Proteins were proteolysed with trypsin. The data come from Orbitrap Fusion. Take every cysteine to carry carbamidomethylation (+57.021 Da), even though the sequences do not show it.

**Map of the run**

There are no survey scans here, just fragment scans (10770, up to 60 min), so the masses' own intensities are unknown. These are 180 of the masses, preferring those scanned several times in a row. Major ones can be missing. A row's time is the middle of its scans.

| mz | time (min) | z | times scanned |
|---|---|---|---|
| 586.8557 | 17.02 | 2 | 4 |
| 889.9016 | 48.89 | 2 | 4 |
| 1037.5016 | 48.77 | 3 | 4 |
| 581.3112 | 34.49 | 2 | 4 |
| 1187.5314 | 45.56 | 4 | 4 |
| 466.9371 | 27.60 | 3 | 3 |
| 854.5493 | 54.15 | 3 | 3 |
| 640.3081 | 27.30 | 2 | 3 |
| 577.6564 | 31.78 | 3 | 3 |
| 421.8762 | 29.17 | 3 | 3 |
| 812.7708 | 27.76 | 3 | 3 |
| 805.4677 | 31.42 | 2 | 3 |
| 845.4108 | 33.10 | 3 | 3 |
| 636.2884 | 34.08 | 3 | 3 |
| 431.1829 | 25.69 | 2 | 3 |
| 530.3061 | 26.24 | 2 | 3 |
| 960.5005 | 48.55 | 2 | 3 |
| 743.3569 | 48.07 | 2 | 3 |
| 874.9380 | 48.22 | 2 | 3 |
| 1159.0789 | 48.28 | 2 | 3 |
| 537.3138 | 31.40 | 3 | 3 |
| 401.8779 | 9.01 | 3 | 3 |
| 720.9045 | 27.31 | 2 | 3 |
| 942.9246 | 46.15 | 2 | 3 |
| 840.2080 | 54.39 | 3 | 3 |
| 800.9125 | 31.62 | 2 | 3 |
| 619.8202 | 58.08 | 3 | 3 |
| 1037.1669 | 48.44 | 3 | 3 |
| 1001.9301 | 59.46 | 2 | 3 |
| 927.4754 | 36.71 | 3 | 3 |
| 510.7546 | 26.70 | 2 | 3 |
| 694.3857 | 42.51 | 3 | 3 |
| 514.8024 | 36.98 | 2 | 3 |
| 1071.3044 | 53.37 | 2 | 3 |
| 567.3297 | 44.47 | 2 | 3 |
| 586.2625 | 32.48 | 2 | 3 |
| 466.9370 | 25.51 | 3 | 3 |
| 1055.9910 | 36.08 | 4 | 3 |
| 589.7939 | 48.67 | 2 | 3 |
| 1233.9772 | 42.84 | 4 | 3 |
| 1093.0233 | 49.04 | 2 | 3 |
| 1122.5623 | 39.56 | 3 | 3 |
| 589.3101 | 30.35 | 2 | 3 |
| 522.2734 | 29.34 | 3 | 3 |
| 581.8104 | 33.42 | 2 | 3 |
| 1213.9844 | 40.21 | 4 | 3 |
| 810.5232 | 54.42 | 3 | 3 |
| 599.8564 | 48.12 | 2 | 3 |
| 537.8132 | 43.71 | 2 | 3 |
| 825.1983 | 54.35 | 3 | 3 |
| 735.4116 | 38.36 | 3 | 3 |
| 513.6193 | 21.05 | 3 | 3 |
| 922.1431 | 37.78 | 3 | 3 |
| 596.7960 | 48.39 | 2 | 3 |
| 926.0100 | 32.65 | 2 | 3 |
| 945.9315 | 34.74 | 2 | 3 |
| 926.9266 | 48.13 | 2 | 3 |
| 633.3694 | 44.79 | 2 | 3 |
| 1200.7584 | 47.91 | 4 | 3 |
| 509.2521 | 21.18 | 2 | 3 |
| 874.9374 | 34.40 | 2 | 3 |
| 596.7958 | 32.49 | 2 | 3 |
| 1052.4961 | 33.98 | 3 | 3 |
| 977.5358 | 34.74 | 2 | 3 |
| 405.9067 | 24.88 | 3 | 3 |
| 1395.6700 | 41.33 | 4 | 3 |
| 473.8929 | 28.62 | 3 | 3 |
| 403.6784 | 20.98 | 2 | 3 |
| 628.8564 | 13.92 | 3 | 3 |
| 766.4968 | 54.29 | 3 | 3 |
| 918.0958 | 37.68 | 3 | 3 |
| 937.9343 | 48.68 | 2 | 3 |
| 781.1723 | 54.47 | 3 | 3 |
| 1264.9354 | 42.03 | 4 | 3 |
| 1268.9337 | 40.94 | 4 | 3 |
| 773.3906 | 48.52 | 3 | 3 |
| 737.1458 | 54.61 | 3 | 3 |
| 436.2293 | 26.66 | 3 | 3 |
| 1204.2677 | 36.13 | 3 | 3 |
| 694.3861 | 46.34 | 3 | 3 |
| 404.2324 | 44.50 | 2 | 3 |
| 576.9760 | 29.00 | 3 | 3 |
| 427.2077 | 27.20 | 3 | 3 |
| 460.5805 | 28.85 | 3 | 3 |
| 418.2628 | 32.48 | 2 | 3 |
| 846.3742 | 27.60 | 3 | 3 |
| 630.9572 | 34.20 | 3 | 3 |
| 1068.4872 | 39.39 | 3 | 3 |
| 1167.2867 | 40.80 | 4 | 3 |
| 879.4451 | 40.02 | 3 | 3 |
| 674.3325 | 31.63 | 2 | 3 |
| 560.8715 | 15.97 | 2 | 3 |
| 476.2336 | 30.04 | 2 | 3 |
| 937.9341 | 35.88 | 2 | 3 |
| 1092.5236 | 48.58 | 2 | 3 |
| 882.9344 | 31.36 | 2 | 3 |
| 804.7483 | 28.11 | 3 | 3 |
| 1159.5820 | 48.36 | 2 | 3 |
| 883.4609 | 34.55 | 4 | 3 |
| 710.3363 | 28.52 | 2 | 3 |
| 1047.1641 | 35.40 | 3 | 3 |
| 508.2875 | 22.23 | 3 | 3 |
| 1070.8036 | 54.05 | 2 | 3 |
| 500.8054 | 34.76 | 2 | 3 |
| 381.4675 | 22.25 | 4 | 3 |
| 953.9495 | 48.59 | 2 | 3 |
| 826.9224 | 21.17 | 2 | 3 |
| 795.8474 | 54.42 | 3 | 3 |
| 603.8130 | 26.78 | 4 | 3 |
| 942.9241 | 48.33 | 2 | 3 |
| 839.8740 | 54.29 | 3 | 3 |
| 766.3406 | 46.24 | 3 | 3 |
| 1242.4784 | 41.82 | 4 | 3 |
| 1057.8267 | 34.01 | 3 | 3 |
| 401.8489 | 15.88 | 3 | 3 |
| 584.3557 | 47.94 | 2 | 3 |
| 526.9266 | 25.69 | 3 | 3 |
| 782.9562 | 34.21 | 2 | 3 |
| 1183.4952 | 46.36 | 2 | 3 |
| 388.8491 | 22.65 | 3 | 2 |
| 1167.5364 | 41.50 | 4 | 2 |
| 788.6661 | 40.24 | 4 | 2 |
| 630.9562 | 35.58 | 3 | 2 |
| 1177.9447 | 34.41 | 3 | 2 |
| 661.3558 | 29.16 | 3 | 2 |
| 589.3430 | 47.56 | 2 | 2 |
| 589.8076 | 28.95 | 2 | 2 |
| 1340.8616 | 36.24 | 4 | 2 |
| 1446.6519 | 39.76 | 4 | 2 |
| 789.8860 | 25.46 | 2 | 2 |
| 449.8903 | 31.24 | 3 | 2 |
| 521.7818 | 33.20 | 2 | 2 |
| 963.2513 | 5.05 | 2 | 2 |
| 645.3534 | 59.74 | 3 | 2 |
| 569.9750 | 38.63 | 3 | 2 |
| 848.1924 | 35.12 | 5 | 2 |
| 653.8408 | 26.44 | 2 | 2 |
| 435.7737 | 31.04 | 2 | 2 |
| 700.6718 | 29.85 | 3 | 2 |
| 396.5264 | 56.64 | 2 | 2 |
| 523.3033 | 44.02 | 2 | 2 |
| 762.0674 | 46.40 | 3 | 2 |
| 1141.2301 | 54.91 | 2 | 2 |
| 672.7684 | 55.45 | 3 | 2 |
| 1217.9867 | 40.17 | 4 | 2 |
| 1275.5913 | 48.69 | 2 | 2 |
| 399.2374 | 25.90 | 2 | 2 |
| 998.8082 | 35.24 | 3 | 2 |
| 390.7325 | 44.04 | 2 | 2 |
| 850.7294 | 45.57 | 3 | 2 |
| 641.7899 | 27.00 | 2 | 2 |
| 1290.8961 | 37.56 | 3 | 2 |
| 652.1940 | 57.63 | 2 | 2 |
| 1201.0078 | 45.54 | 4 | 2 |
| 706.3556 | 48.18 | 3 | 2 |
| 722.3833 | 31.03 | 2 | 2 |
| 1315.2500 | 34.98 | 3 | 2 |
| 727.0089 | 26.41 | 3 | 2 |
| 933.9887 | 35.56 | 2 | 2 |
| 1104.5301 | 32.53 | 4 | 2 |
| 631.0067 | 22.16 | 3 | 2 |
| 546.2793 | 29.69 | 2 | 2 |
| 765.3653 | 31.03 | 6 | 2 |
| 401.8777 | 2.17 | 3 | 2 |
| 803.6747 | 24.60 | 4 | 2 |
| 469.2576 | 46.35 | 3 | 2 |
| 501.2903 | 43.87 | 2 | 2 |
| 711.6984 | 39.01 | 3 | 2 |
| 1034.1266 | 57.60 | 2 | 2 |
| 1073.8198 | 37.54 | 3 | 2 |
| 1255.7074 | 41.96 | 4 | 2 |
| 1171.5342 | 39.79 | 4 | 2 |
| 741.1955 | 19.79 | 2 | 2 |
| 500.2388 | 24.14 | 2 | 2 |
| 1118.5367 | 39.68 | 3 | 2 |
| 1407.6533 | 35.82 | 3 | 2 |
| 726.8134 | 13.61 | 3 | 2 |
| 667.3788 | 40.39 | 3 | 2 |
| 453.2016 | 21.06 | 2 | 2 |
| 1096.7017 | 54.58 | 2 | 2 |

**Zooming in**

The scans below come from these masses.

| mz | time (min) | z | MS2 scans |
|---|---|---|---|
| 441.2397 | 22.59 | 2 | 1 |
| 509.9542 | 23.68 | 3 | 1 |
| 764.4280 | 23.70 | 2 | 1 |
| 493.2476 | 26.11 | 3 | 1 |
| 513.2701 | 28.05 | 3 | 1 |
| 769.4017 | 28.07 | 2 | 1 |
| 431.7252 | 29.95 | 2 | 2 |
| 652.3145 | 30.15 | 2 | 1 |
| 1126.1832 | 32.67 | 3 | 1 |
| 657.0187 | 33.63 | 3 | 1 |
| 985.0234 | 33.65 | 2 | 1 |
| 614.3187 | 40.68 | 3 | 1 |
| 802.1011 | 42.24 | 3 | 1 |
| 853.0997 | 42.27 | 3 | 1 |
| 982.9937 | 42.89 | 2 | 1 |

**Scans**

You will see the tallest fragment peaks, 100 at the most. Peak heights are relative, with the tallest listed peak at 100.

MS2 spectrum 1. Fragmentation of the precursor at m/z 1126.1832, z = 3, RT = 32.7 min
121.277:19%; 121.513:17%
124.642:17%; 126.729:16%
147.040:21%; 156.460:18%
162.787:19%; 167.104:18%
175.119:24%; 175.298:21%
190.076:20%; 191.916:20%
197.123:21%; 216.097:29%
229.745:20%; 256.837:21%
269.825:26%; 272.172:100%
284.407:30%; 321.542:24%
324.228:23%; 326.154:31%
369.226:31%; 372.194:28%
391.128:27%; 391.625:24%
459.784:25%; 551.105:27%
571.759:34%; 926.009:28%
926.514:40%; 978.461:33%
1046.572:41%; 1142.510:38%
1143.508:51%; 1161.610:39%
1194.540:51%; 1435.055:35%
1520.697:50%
Matched peaks:
y1 +R: 175.119
y2 +P: 272.172
y9: 978.461
y11 +TD: 1194.540
y15: 1520.697
b2 +NT: 216.097
b11: 1142.510
b11^2: 571.759
internal PLI: 324.228
internal M(+15.99)DQ: 391.128
b11 isotope: 1143.508
Rank 1: NTTGKPEDGNQPLIM(+15.99)DQPSAATDSNGTAFEPR at M+1 (low, 55%); else anything else (low, 45%)

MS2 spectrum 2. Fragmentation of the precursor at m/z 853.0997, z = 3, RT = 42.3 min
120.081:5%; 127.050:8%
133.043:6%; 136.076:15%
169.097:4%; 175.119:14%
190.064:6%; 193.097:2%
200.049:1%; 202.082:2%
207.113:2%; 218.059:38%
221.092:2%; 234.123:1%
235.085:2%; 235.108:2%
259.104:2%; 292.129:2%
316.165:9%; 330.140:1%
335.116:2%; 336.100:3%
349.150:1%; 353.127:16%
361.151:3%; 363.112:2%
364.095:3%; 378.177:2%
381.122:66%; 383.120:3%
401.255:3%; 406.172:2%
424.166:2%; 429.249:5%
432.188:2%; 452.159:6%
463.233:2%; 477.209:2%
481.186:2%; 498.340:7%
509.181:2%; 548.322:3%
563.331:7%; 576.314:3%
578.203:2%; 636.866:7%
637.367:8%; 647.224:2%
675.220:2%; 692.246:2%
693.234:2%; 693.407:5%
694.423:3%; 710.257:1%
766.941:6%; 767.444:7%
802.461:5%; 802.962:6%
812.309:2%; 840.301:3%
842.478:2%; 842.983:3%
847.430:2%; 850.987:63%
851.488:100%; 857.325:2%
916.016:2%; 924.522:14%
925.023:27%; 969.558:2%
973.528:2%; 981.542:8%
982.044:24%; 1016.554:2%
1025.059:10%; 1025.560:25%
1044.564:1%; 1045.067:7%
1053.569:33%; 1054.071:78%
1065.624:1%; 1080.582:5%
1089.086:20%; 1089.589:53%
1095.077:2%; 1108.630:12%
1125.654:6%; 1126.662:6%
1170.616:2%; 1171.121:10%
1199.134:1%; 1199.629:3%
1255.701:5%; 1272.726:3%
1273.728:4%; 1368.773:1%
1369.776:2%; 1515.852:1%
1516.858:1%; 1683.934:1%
Matched peaks:
y1 +R: 175.119
y4 +PII: 498.340
y10: 1125.654
y10^2: 563.331
y11 +F: 1272.726
y11^2: 636.866
y12^2 +I: 693.407
y13^2 +F: 766.941
y14^2 +A: 802.461
y15^2 +P: 850.987
y16^2 +F: 924.522
y17^2 +N: 981.542
y18^2 +S: 1025.059
y19^2 +G: 1053.569
y20^2 +A: 1089.086
y21^2 +Y: 1170.616
y22^2 +G: 1199.134
b2 +CG: 218.059
b3 +Y: 381.122
b4 +A: 452.159
b5 +G: 509.181
b7 +SN: 710.257
b8 +F: 857.325
y10-NH3: 1108.630
y11-NH3: 1255.701
y12-NH3: 1368.773
y13-NH3: 1515.852
y15-NH3: 1683.934
y15-NH3^2: 842.478
y16-NH3^2: 916.016
y18-NH3^2: 1016.554
y19-H2O^2: 1044.564
y20-NH3^2: 1080.582
b2-H2O: 200.049
b3-H2O: 363.112
b6-H2O: 578.203
b7-H2O: 692.246
b7-NH3: 693.234
b8-NH3: 840.301
a1: 133.043
a2: 190.064
a3: 353.127
a4: 424.166
a5: 481.186
parent-NH3^3: 847.430
internal PA: 169.097
internal GY-CO: 193.097
internal SN: 202.082
internal YA-CO: 207.113
internal GY: 221.092
internal YA: 235.108
internal GSN: 259.104
internal GYA: 292.129
internal FPA: 316.165
internal AGSN: 330.140
internal SNF: 349.150
internal GSNF: 406.172
internal PAFI: 429.249
internal FPAF: 463.233
internal PAFIF: 576.314
immonium F: 120.081
immonium Y: 136.076
y11^2 isotope: 637.367
y13^2 isotope: 767.444
y14^2 isotope: 802.962
y15-NH3^2 isotope: 842.983
y15^2 isotope: 851.488
y16^2 isotope: 925.023
y19^2 isotope: 1054.071
y10 isotope: 1126.662
y22^2 isotope: 1199.629
y11 isotope: 1273.728
y12-NH3 isotope: 1369.776
y13-NH3 isotope: 1516.858
Rank 1: CGYAGSNFPAFIFPSMVGRPIIR (high, 99%)

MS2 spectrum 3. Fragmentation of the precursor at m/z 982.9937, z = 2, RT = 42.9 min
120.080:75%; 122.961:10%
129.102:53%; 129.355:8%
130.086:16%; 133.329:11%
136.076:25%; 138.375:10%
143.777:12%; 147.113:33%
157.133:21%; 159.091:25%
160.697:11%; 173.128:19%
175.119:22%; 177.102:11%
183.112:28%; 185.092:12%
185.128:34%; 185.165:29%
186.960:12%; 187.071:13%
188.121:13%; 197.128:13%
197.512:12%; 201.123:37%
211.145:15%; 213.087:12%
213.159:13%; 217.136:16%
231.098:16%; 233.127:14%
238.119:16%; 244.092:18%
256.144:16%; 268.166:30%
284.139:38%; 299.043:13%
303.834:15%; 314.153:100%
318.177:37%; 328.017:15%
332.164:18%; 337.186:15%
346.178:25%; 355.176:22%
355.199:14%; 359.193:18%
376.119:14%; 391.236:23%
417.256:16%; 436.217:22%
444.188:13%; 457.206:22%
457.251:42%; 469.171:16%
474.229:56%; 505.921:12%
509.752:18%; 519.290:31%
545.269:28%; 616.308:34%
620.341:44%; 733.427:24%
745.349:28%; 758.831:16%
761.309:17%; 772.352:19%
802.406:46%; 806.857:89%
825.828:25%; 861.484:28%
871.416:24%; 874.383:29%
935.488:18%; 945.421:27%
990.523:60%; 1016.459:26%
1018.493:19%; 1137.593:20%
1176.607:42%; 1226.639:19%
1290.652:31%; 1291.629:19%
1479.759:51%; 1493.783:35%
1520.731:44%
Matched peaks:
y1 +K: 147.113
y3 +ML: 391.236
y4 +Q: 519.290
y5 +T: 620.341
y6 +L: 733.427
y7 +Q: 861.484
y8 +E: 990.523
y9 +W: 1176.607
y10 +N: 1290.652
y12 +TE: 1520.731
b2 +VT: 201.123
b3 +M: 332.164
y1-H2O: 129.102
y1-NH3: 130.086
b2-H2O: 183.112
b3-H2O: 314.153
b7-NH3: 772.352
a2: 173.128
internal TMI: 346.178
internal WEQ: 444.188
immonium W: 159.091
Rank 1: VTMITENWEQLTQMLK (high, 99%)

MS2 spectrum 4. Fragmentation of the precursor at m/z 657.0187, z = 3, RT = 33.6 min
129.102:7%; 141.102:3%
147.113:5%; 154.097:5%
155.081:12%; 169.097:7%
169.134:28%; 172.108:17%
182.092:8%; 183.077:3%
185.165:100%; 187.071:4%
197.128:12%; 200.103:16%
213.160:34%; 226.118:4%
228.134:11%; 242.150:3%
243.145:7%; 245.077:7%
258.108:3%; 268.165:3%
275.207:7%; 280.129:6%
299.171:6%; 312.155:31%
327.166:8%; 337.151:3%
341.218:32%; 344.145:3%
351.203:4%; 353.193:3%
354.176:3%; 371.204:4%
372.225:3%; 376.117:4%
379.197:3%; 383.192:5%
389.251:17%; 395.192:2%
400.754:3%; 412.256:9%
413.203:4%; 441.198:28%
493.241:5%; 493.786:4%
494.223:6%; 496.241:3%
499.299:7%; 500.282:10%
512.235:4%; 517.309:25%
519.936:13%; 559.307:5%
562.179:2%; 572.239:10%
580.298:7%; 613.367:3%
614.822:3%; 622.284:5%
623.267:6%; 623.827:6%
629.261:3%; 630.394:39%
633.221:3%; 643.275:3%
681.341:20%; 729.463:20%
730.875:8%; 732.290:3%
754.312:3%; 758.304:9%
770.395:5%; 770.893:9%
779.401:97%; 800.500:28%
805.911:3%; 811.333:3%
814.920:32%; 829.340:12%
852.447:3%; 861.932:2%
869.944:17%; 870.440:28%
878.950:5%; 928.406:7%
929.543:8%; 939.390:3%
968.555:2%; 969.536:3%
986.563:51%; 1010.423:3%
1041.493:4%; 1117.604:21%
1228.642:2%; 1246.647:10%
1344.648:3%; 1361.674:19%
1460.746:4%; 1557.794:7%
Matched peaks:
y1 +K: 147.113
y2 +K: 275.207
y3 +N: 389.251
y4 +Q: 517.309
y5 +I: 630.394
y6 +V: 729.463
y7 +A: 800.500
y7^2: 400.754
y8 +E: 929.543
y9 +G: 986.563
y9^2: 493.786
y10 +M: 1117.604
y10^2: 559.307
y11 +E: 1246.647
y11^2: 623.827
y12 +D: 1361.674
y12^2: 681.341
y13 +V: 1460.746
y13^2: 730.875
y14 +P: 1557.794
y14^2: 779.401
y15^2 +A: 814.920
y16^2 +Q: 878.950
b2 +LV: 213.160
b3 +Q: 341.218
b4 +A: 412.256
b8: 852.447
y1-H2O: 129.102
y3-NH3: 372.225
y4-H2O: 499.299
y4-NH3: 500.282
y5-NH3: 613.367
y9-H2O: 968.555
y9-NH3: 969.536
y11-H2O: 1228.642
y11-H2O^2: 614.822
y12-NH3: 1344.648
y14-H2O^2: 770.395
y14-NH3^2: 770.893
y15-H2O^2: 805.911
y16-H2O^2: 869.944
y16-NH3^2: 870.440
a2: 185.165
internal AP-CO: 141.102
internal AP: 169.097
internal PV-CO: 169.134
internal QA-CO: 172.108
internal GE: 187.071
internal PV: 197.128
internal QA: 200.103
internal VQ: 228.134
internal IQ: 242.150
internal NK: 243.145
internal DE: 245.077
internal GEA: 258.108
internal APV: 268.165
internal VQA: 299.171
internal PVD: 312.155
internal VDE: 344.145
internal QNK: 371.204
internal DEM: 376.117
internal APVD: 383.192
internal PVDE: 441.198
internal PVDEM: 572.239
internal PVDEMG: 629.261
Rank 1: LVQAPVDEMGEAVIQNKK (high, 99%)

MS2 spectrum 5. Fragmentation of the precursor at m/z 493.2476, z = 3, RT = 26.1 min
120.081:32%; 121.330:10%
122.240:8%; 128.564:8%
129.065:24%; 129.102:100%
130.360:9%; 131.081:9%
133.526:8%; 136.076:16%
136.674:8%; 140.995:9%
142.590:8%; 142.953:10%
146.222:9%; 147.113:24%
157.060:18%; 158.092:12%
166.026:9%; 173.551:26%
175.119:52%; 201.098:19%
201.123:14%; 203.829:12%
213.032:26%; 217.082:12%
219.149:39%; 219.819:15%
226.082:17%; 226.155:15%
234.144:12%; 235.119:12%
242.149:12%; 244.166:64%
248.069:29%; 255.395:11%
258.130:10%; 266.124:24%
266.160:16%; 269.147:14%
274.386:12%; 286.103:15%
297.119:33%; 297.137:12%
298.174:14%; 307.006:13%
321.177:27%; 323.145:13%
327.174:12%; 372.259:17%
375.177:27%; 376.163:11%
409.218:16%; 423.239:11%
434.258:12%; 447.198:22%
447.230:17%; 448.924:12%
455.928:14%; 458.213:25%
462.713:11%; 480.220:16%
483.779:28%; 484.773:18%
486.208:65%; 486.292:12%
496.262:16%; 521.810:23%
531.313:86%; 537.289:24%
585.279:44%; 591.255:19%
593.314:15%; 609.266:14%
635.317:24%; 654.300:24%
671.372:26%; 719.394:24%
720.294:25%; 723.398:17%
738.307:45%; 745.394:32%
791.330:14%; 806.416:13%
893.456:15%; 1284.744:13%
Matched peaks:
y1 +K: 147.113
y2 +S: 234.144
y3 +S: 321.177
y4 +I: 434.258
y5 +P: 531.313
y5^2: 266.160
y7 +ST: 719.394
y8 +S: 806.416
y9 +S: 893.456
y9^2: 447.230
b2 +HQ: 266.124
b3 +G: 323.145
b4 +Y: 486.208
b5 +V: 585.279
y1-H2O: 129.102
b6-H2O: 654.300
a4: 458.213
internal PIS: 298.174
immonium Y: 136.076
Rank 1: HQGYVSSSTPISSK (high, 99%)

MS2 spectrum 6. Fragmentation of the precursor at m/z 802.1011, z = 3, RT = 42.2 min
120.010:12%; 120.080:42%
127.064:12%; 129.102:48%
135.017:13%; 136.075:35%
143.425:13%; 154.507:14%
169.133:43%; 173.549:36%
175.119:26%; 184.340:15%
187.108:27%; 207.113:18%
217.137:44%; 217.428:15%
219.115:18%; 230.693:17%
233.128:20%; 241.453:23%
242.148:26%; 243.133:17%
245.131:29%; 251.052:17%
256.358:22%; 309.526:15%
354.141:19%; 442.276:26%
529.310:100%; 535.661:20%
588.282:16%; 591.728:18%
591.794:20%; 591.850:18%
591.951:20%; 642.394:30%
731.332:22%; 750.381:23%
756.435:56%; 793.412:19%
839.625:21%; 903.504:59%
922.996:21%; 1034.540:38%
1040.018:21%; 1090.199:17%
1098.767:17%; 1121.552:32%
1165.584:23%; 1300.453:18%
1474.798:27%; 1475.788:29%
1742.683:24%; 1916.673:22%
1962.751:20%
Matched peaks:
y1 +R: 175.119
y4 +GPI: 442.276
y5 +S: 529.310
y6 +I: 642.394
y7 +N: 756.435
y8 +F: 903.504
y9 +M: 1034.540
y10 +M: 1165.584
y13 +PVL: 1474.798
b2 +IM: 245.131
b5 +NTQ: 588.282
a2: 217.137
immonium F: 120.080
Rank 1: IMNTQLTKPVLMMFNISGPIR (high, 99%)

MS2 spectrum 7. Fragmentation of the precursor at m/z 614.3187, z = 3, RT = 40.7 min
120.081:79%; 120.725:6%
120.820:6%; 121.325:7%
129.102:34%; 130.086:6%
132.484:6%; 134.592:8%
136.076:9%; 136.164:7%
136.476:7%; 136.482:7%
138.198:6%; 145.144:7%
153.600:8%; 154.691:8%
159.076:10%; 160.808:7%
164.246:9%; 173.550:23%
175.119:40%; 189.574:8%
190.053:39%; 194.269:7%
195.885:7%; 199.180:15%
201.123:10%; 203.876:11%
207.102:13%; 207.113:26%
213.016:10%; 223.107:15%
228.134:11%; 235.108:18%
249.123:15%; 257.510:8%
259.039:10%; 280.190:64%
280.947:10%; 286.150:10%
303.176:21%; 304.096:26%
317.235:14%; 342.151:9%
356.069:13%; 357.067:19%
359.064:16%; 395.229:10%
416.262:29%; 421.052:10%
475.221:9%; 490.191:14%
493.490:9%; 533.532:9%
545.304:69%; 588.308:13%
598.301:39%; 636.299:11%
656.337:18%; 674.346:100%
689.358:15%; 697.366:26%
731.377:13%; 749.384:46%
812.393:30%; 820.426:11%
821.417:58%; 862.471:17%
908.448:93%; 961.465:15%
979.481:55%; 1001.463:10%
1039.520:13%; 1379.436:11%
Matched peaks:
y1 +R: 175.119
y2 +Q: 303.176
y3 +L: 416.262
y4 +E: 545.304
y5 +E: 674.346
y6 +F: 821.417
y7 +S: 908.448
y8 +A: 979.481
b7: 749.384
b8 +L: 862.471
y2-NH3: 286.150
y5-H2O: 656.337
y8-H2O: 961.465
b7-H2O: 731.377
internal SA: 159.076
internal FS-CO: 207.113
internal FS: 235.108
immonium F: 120.081
Rank 1: IKDFSSALASFEELQR (high, 99%)

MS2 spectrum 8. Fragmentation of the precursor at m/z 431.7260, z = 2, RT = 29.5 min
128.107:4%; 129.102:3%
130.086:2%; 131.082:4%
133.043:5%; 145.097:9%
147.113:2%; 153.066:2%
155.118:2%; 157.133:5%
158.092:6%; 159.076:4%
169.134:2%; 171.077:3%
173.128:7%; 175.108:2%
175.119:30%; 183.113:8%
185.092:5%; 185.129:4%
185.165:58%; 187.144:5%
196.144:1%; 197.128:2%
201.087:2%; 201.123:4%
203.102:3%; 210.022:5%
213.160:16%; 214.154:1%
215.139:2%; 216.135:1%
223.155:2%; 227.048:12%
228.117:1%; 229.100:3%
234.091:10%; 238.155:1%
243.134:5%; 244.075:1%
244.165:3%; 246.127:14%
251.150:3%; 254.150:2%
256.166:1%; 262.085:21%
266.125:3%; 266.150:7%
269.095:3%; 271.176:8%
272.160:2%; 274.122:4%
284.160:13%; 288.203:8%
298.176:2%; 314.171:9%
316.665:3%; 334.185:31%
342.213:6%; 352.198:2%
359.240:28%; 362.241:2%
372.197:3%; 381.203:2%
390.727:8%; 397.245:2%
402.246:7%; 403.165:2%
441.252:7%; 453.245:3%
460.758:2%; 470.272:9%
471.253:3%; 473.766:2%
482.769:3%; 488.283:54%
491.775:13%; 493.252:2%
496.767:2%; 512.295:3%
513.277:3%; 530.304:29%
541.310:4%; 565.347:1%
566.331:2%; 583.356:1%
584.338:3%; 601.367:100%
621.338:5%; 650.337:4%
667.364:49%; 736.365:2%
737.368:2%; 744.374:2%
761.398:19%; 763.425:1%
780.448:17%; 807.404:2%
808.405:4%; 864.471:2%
Matched peaks:
y1 +R: 175.119
y2 +L: 288.203
y3 +A: 359.240
y4 +E: 488.283
y5 +L: 601.367
y6 +C: 761.398
y6^2: 381.203
b2 +TC: 262.085
y1-NH3: 158.092
y2-NH3: 271.176
y3-NH3: 342.213
y4-H2O: 470.272
y4-NH3: 471.253
y5-H2O: 583.356
y5-NH3: 584.338
y6-NH3: 744.374
y6-H2O^2: 372.197
b2-H2O: 244.075
a2: 234.091
internal LEA: 314.171
internal CLE: 403.165
immonium C(cam): 133.043
Rank 1: TCLEALR (high, 98%)
Probable co-eluting peptide: VLVTTLHQNLR (3+), giving b2 213.160, y3 402.246, y4 530.304, y5 667.364, y6 780.448

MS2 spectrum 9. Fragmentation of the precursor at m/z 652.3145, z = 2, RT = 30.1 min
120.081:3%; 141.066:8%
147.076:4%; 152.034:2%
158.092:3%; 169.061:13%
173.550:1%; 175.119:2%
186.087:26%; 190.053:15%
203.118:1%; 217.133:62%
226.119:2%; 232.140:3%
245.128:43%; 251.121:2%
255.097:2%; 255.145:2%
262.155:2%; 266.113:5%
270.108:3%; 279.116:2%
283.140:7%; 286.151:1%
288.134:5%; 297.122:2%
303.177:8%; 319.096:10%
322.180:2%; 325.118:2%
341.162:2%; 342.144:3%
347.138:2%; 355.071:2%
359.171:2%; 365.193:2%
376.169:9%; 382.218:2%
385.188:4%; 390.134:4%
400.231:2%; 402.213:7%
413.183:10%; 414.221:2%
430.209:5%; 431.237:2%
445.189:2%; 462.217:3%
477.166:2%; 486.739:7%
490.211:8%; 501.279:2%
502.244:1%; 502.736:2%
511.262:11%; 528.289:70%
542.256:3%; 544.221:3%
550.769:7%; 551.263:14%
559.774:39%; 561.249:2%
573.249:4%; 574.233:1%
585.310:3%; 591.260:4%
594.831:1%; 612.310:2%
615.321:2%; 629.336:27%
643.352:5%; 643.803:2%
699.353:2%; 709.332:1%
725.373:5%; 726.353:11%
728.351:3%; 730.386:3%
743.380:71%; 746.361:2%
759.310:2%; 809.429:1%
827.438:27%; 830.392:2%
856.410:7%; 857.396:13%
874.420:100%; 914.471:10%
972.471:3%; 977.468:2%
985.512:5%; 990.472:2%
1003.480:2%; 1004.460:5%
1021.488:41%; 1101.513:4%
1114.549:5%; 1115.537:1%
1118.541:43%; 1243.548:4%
Matched peaks:
y1 +Q: 147.076
y2 +R: 303.177
y3 +Q: 431.237
y4 +P: 528.289
y5 +T: 629.336
y6 +N: 743.380
y7 +M: 874.420
y8 +F: 1021.488
y9 +P: 1118.541
y9^2: 559.774
b2 +AN: 186.087
b3 +P: 283.140
b4 +F: 430.209
b5 +M: 561.249
y2-NH3: 286.151
y4-NH3: 511.262
y5-NH3: 612.310
y6-H2O: 725.373
y6-NH3: 726.353
y7-H2O: 856.410
y7-NH3: 857.396
y8-H2O: 1003.480
y8-NH3: 1004.460
y8-H2O^2: 502.244
y8-NH3^2: 502.736
y9-NH3: 1101.513
y9-H2O^2: 550.769
y9-NH3^2: 551.263
b2-NH3: 169.061
b3-NH3: 266.113
b4-NH3: 413.183
b5-NH3: 544.221
b7-NH3: 759.310
a2: 158.092
a3: 255.145
a4: 402.213
parent-NH3^2: 643.803
internal PF-CO: 217.133
internal PQ: 226.119
internal PF: 245.128
internal FM-CO: 251.121
internal FM: 279.116
internal MNT: 347.138
internal NPF: 359.171
internal PFM: 376.169
internal PQR: 382.218
internal NPFM: 490.211
internal PFMNT: 591.260
immonium F: 120.081
Rank 1: ANPFMNTPQRQ (high, 99%)

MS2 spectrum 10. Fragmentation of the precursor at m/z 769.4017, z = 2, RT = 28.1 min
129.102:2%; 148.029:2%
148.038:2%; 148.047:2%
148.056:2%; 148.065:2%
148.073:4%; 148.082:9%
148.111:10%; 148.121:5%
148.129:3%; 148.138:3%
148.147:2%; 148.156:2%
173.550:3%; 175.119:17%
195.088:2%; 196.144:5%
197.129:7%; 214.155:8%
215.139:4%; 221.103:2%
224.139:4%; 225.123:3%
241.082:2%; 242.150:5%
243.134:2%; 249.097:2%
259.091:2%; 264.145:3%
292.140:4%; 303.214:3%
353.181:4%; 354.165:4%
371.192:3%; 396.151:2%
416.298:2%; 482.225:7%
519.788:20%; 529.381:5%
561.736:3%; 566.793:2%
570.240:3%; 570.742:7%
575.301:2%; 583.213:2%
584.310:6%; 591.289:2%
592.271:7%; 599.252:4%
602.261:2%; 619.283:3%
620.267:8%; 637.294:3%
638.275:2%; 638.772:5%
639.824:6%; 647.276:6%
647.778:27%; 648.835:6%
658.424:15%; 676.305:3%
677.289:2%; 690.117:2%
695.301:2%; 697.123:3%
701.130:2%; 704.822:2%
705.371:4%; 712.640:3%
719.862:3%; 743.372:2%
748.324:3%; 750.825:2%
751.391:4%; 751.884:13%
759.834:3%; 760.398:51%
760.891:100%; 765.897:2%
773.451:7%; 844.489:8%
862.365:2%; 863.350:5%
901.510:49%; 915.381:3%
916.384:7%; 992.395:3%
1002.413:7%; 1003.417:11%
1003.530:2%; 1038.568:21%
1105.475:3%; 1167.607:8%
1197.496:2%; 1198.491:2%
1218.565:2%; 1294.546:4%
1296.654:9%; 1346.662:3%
Matched peaks:
y1 +R: 175.119
y2 +K: 303.214
y3 +L: 416.298
y4 +L: 529.381
y5 +E: 658.424
y6 +D: 773.451
y7 +A: 844.489
y8 +G: 901.510
y9 +H: 1038.568
y9^2: 519.788
y10 +E: 1167.607
y10^2: 584.310
y11 +E: 1296.654
y11^2: 648.835
y12^2 +L: 705.371
b2 +QL: 242.150
b3 +E: 371.192
b5 +EH: 637.294
y10-H2O^2: 575.301
y11-H2O^2: 639.824
b2-H2O: 224.139
b2-NH3: 225.123
b3-H2O: 353.181
b3-NH3: 354.165
b4-H2O: 482.225
b5-H2O: 619.283
b5-NH3: 620.267
b6-H2O: 676.305
b6-NH3: 677.289
b7-NH3: 748.324
b8-H2O: 862.365
b8-NH3: 863.350
b9-NH3: 992.395
b10-NH3: 1105.475
b11-NH3: 1218.565
b12-NH3: 1346.662
a2: 214.155
parent-H2O^2: 760.398
parent-NH3^2: 760.891
internal HG: 195.088
internal LE-CO: 215.139
internal EE-H2O: 241.082
internal LE: 243.134
internal EE: 259.091
internal EEH: 396.151
Rank 1: QLEEHGADELLKR (high, 99%)

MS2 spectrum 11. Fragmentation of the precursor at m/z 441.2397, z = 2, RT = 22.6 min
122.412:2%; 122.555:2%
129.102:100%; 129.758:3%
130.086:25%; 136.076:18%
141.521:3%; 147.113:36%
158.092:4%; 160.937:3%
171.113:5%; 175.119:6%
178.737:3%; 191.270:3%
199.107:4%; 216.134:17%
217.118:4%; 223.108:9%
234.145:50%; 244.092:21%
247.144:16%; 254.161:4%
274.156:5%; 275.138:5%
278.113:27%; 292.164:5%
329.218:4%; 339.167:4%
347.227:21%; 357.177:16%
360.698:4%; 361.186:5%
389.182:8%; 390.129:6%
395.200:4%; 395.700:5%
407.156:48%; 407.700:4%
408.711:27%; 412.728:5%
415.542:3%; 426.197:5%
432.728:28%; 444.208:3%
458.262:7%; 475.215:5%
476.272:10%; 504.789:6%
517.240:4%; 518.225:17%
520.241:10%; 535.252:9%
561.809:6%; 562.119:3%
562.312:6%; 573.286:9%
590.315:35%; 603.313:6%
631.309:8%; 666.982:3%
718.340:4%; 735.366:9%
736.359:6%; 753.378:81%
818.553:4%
Matched peaks:
y1 +K: 147.113
y2 +S: 234.145
y3 +L: 347.227
y4 +E: 476.272
y5 +N: 590.315
y6 +Y: 753.378
b2 +KY: 292.164
b4 +NE: 535.252
b6 +LS: 735.366
y1-H2O: 129.102
y1-NH3: 130.086
y2-H2O: 216.134
y2-NH3: 217.118
y3-H2O: 329.218
y4-H2O: 458.262
y5-NH3: 573.286
b2-H2O: 274.156
b2-NH3: 275.138
b3-NH3: 389.182
b4-H2O: 517.240
b4-NH3: 518.225
b5-NH3: 631.309
b6-NH3: 718.340
parent-NH3^2: 432.728
internal NE: 244.092
internal YN: 278.113
internal NEL-H2O: 339.167
internal NEL: 357.177
internal YNE: 407.156
internal NELS: 444.208
internal YNEL: 520.241
immonium Y: 136.076
Rank 1: KYNELSK (high, 99%)

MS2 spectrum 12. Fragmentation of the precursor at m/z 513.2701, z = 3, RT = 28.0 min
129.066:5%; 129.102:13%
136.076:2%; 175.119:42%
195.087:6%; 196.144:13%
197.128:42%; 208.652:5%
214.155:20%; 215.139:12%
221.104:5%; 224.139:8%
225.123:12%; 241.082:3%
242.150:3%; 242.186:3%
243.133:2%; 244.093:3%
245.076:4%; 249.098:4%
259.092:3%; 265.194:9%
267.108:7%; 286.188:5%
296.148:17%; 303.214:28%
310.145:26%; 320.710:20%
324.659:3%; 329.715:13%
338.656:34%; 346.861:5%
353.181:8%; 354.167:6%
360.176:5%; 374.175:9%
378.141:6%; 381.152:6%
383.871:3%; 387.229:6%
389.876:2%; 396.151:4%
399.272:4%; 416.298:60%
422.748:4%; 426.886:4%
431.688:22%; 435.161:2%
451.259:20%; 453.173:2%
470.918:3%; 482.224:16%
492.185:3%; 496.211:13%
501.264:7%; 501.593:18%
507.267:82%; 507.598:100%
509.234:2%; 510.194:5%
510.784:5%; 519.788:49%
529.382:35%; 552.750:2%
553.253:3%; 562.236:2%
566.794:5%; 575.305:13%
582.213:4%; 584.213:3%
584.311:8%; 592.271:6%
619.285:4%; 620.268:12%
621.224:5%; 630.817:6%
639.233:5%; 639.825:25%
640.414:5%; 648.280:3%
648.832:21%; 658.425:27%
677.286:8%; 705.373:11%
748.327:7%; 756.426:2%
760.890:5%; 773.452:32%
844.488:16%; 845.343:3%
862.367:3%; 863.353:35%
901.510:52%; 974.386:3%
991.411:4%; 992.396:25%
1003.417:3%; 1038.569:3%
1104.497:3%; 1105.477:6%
Same neutral mass as scan 10, at another charge and at about the same time. Shared peaks include that scan's y6, y7, y8, y9, y9^2, y10^2, y11^2 and y12^2.
Matched peaks:
y1 +R: 175.119
y2 +K: 303.214
y3 +L: 416.298
y3^2: 208.652
y4 +L: 529.382
y4^2: 265.194
y5 +E: 658.425
y5^2: 329.715
y6 +D: 773.452
y6^2: 387.229
y7 +A: 844.488
y7^2: 422.748
y8 +G: 901.510
y8^2: 451.259
y9 +H: 1038.569
y9^2: 519.788
y10^2 +E: 584.311
y10^3: 389.876
y11^2 +E: 648.832
y12^2 +L: 705.373
b2 +QL: 242.150
y2-NH3: 286.188
y3-NH3: 399.272
y5-H2O: 640.414
y5-H2O^2: 320.710
y6-NH3: 756.426
y9-H2O^2: 510.784
y10-H2O^2: 575.305
y11-H2O^2: 639.825
b2-H2O: 224.139
b2-NH3: 225.123
b3-H2O: 353.181
b3-NH3: 354.167
b4-H2O: 482.224
b5-H2O: 619.285
b5-NH3: 620.268
b5-H2O^2: 310.145
b6-NH3: 677.286
b6-H2O^2: 338.656
b7-NH3: 748.327
b7-H2O^2: 374.175
b8-H2O: 862.367
b8-NH3: 863.353
b8-H2O^2: 431.688
b9-H2O: 991.411
b9-NH3: 992.396
b9-H2O^2: 496.211
b10-H2O: 1104.497
b10-NH3: 1105.477
b10-H2O^2: 552.750
a2: 214.155
parent-H2O^3: 507.267
parent-NH3^3: 507.598
internal GA: 129.066
internal HG: 195.087
internal LE-CO: 215.139
internal EE-H2O: 241.082
internal LK: 242.186
internal LE: 243.133
internal GAD: 244.093
internal DE: 245.076
internal EH-H2O: 249.098
internal EE: 259.092
internal EH: 267.108
internal EEH-H2O: 378.141
internal HGAD: 381.152
internal EEH: 396.151
internal EEHG: 453.173
internal LEEH: 509.234
b10-H2O^2 isotope: 553.253
Rank 1: QLEEHGADELLKR (high, 99%)

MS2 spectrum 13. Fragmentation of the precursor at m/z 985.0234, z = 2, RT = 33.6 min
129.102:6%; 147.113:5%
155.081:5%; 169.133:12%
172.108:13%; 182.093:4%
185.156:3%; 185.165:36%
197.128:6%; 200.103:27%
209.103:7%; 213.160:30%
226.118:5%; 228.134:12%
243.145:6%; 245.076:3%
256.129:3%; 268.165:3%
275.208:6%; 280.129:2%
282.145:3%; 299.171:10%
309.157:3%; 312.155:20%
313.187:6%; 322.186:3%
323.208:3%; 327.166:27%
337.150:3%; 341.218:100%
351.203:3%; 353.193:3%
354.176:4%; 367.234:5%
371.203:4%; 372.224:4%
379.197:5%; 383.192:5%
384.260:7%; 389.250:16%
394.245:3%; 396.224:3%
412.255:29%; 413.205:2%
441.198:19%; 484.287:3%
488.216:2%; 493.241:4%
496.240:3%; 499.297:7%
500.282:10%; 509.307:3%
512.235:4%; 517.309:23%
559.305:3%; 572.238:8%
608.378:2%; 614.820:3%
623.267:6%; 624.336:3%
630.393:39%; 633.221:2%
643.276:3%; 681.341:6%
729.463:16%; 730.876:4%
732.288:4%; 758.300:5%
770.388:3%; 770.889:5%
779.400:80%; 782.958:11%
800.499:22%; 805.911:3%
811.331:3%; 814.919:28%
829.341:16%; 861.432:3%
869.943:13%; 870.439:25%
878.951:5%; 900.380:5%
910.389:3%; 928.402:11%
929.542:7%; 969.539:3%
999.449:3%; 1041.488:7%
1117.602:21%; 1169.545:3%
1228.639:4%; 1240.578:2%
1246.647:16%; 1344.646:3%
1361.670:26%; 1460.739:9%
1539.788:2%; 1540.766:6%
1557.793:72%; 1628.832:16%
The same neutral mass as scan 4, at another charge and at about the same time. Shared peaks include scan 4's y12, y12^2, y13, y13^2, y14, y14^2, y15^2 and y16^2.
Matched peaks:
y1 +K: 147.113
y2 +K: 275.208
y3 +N: 389.250
y4 +Q: 517.309
y5 +I: 630.393
y6 +V: 729.463
y7 +A: 800.499
y8 +E: 929.542
y10 +MG: 1117.602
y10^2: 559.305
y11 +E: 1246.647
y12 +D: 1361.670
y12^2: 681.341
y13 +V: 1460.739
y13^2: 730.876
y14 +P: 1557.793
y14^2: 779.400
y15 +A: 1628.832
y15^2: 814.919
y16^2 +Q: 878.951
b2 +LV: 213.160
b3 +Q: 341.218
b4 +A: 412.255
b5 +P: 509.307
b6 +V: 608.378
b11: 1169.545
b12 +A: 1240.578
y1-H2O: 129.102
y3-NH3: 372.224
y4-H2O: 499.297
y4-NH3: 500.282
y9-NH3: 969.539
y11-H2O: 1228.639
y11-H2O^2: 614.820
y12-NH3: 1344.646
y14-H2O: 1539.788
y14-NH3: 1540.766
y14-H2O^2: 770.388
y14-NH3^2: 770.889
y15-H2O^2: 805.911
y16-H2O^2: 869.943
y16-NH3^2: 870.439
b3-H2O: 323.208
b4-H2O: 394.245
a2: 185.165
a4: 384.260
internal PV-CO: 169.133
internal QA-CO: 172.108
internal PV: 197.128
internal QA: 200.103
internal VQ: 228.134
internal NK: 243.145
internal DE: 245.076
internal APV: 268.165
internal VQA: 299.171
internal PVD: 312.155
internal QNK: 371.203
internal APVD: 383.192
internal VQAP: 396.224
internal PVDE: 441.198
internal IQNK: 484.287
internal PVDEM: 572.238
Rank 1: LVQAPVDEMGEAVIQNKK (high, 99%)

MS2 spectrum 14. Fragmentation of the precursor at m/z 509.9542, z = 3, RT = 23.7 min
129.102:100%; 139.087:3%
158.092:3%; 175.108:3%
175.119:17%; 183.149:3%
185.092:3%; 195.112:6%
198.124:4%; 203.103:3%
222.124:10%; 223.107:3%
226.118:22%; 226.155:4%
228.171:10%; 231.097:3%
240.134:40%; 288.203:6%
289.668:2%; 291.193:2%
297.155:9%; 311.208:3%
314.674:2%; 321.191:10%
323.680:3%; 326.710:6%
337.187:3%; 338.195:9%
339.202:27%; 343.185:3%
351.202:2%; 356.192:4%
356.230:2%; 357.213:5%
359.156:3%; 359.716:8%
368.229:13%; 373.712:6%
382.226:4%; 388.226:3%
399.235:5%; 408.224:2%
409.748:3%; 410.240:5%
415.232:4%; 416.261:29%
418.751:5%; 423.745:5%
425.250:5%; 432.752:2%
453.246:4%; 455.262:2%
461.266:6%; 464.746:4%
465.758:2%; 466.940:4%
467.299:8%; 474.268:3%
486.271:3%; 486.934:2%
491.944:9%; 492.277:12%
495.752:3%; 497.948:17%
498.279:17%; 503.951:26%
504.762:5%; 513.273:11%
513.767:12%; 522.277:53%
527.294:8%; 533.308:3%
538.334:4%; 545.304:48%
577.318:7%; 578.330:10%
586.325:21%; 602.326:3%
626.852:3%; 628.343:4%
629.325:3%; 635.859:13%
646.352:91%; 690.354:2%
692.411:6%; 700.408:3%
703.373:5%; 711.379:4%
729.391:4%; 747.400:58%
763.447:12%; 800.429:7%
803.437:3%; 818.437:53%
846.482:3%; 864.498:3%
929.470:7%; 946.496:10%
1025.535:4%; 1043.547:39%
Matched peaks:
y1 +R: 175.119
y2 +L: 288.203
y3 +Q: 416.261
y4 +E: 545.304
y5 +T: 646.352
y5^2: 323.680
y6 +T: 747.400
y7 +A: 818.437
y8 +Q: 946.496
y9 +P: 1043.547
y9^2: 522.277
y10^2 +K: 586.325
y11^2 +V: 635.859
y12^3 +K: 466.940
b3 +EKV: 357.213
b9^2: 492.277
y1-NH3: 158.092
y3-NH3: 399.235
y4-H2O: 527.294
y5-H2O: 628.343
y5-NH3: 629.325
y5-H2O^2: 314.674
y6-H2O: 729.391
y7-H2O: 800.429
y8-NH3: 929.470
y8-H2O^2: 464.746
y9-H2O: 1025.535
y9-H2O^2: 513.273
y9-NH3^2: 513.767
y10-H2O^2: 577.318
y11-H2O^2: 626.852
b2-H2O: 240.134
b3-H2O: 339.202
b4-H2O: 467.299
b6-H2O: 692.411
b7-H2O: 763.447
b7-H2O^2: 382.226
b8-H2O: 864.498
b8-H2O^2: 432.752
parent-H2O^3: 503.951
internal TT-CO: 175.108
internal TT-H2O: 185.092
internal PQ-CO: 198.124
internal TT: 203.103
internal PQ: 226.118
internal KP: 226.155
internal KV: 228.171
internal TE: 231.097
internal PQA: 297.155
internal TEQ: 359.156
internal KPQA: 425.250
Rank 1: EKVKPQATTEQLR (high, 99%)

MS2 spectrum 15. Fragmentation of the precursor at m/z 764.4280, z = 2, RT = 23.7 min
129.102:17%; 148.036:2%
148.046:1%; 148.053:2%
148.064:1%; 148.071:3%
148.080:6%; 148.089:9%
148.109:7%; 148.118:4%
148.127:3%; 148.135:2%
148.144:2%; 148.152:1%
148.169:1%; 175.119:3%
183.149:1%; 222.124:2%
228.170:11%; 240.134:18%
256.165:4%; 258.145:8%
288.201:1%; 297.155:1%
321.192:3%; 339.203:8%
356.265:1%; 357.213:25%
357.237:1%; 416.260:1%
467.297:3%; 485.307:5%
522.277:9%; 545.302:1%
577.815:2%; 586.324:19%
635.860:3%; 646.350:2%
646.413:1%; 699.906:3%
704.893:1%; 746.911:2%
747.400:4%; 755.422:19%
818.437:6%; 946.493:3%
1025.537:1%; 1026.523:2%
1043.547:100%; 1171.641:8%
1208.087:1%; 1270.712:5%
Same neutral mass as scan 14, at another charge and at about the same time. The peaks in common include that scan's y5, y6, y7, y8, y9, y9^2, y10^2 and y11^2.
Matched peaks:
y1 +R: 175.119
y2 +L: 288.201
y3 +Q: 416.260
y4 +E: 545.302
y5 +T: 646.350
y6 +T: 747.400
y7 +A: 818.437
y8 +Q: 946.493
y9 +P: 1043.547
y9^2: 522.277
y10 +K: 1171.641
y10^2: 586.324
y11 +V: 1270.712
y11^2: 635.860
y12^2 +K: 699.906
b2 +EK: 258.145
b3 +V: 357.213
b4 +K: 485.307
y9-H2O: 1025.537
y9-NH3: 1026.523
y10-NH3^2: 577.815
b2-H2O: 240.134
b3-H2O: 339.203
b4-H2O: 467.297
parent-H2O^2: 755.422
internal KV: 228.170
internal PQA: 297.155
internal KVK: 356.265
Rank 1: EKVKPQATTEQLR (high, 99%)

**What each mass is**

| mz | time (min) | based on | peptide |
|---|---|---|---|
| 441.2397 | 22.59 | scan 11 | KYNELSK |
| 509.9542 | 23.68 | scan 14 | EKVKPQATTEQLR |
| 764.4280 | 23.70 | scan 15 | EKVKPQATTEQLR |
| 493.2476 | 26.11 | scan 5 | HQGYVSSSTPISSK |
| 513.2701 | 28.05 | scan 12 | QLEEHGADELLKR |
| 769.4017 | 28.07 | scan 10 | QLEEHGADELLKR |
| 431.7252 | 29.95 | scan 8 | TCLEALR |
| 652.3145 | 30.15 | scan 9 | ANPFMNTPQRQ |
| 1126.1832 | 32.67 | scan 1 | NTTGKPEDGNQPLIM(+15.99)DQPSAATDSNGTAFEPR at M+1 (uncertain) |
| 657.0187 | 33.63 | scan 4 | LVQAPVDEMGEAVIQNKK |
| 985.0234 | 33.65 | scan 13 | LVQAPVDEMGEAVIQNKK |
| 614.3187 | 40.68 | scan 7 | IKDFSSALASFEELQR |
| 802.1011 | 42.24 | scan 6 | IMNTQLTKPVLMMFNISGPIR |
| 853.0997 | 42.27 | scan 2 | CGYAGSNFPAFIFPSMVGRPIIR |
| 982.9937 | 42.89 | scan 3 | VTMITENWEQLTQMLK |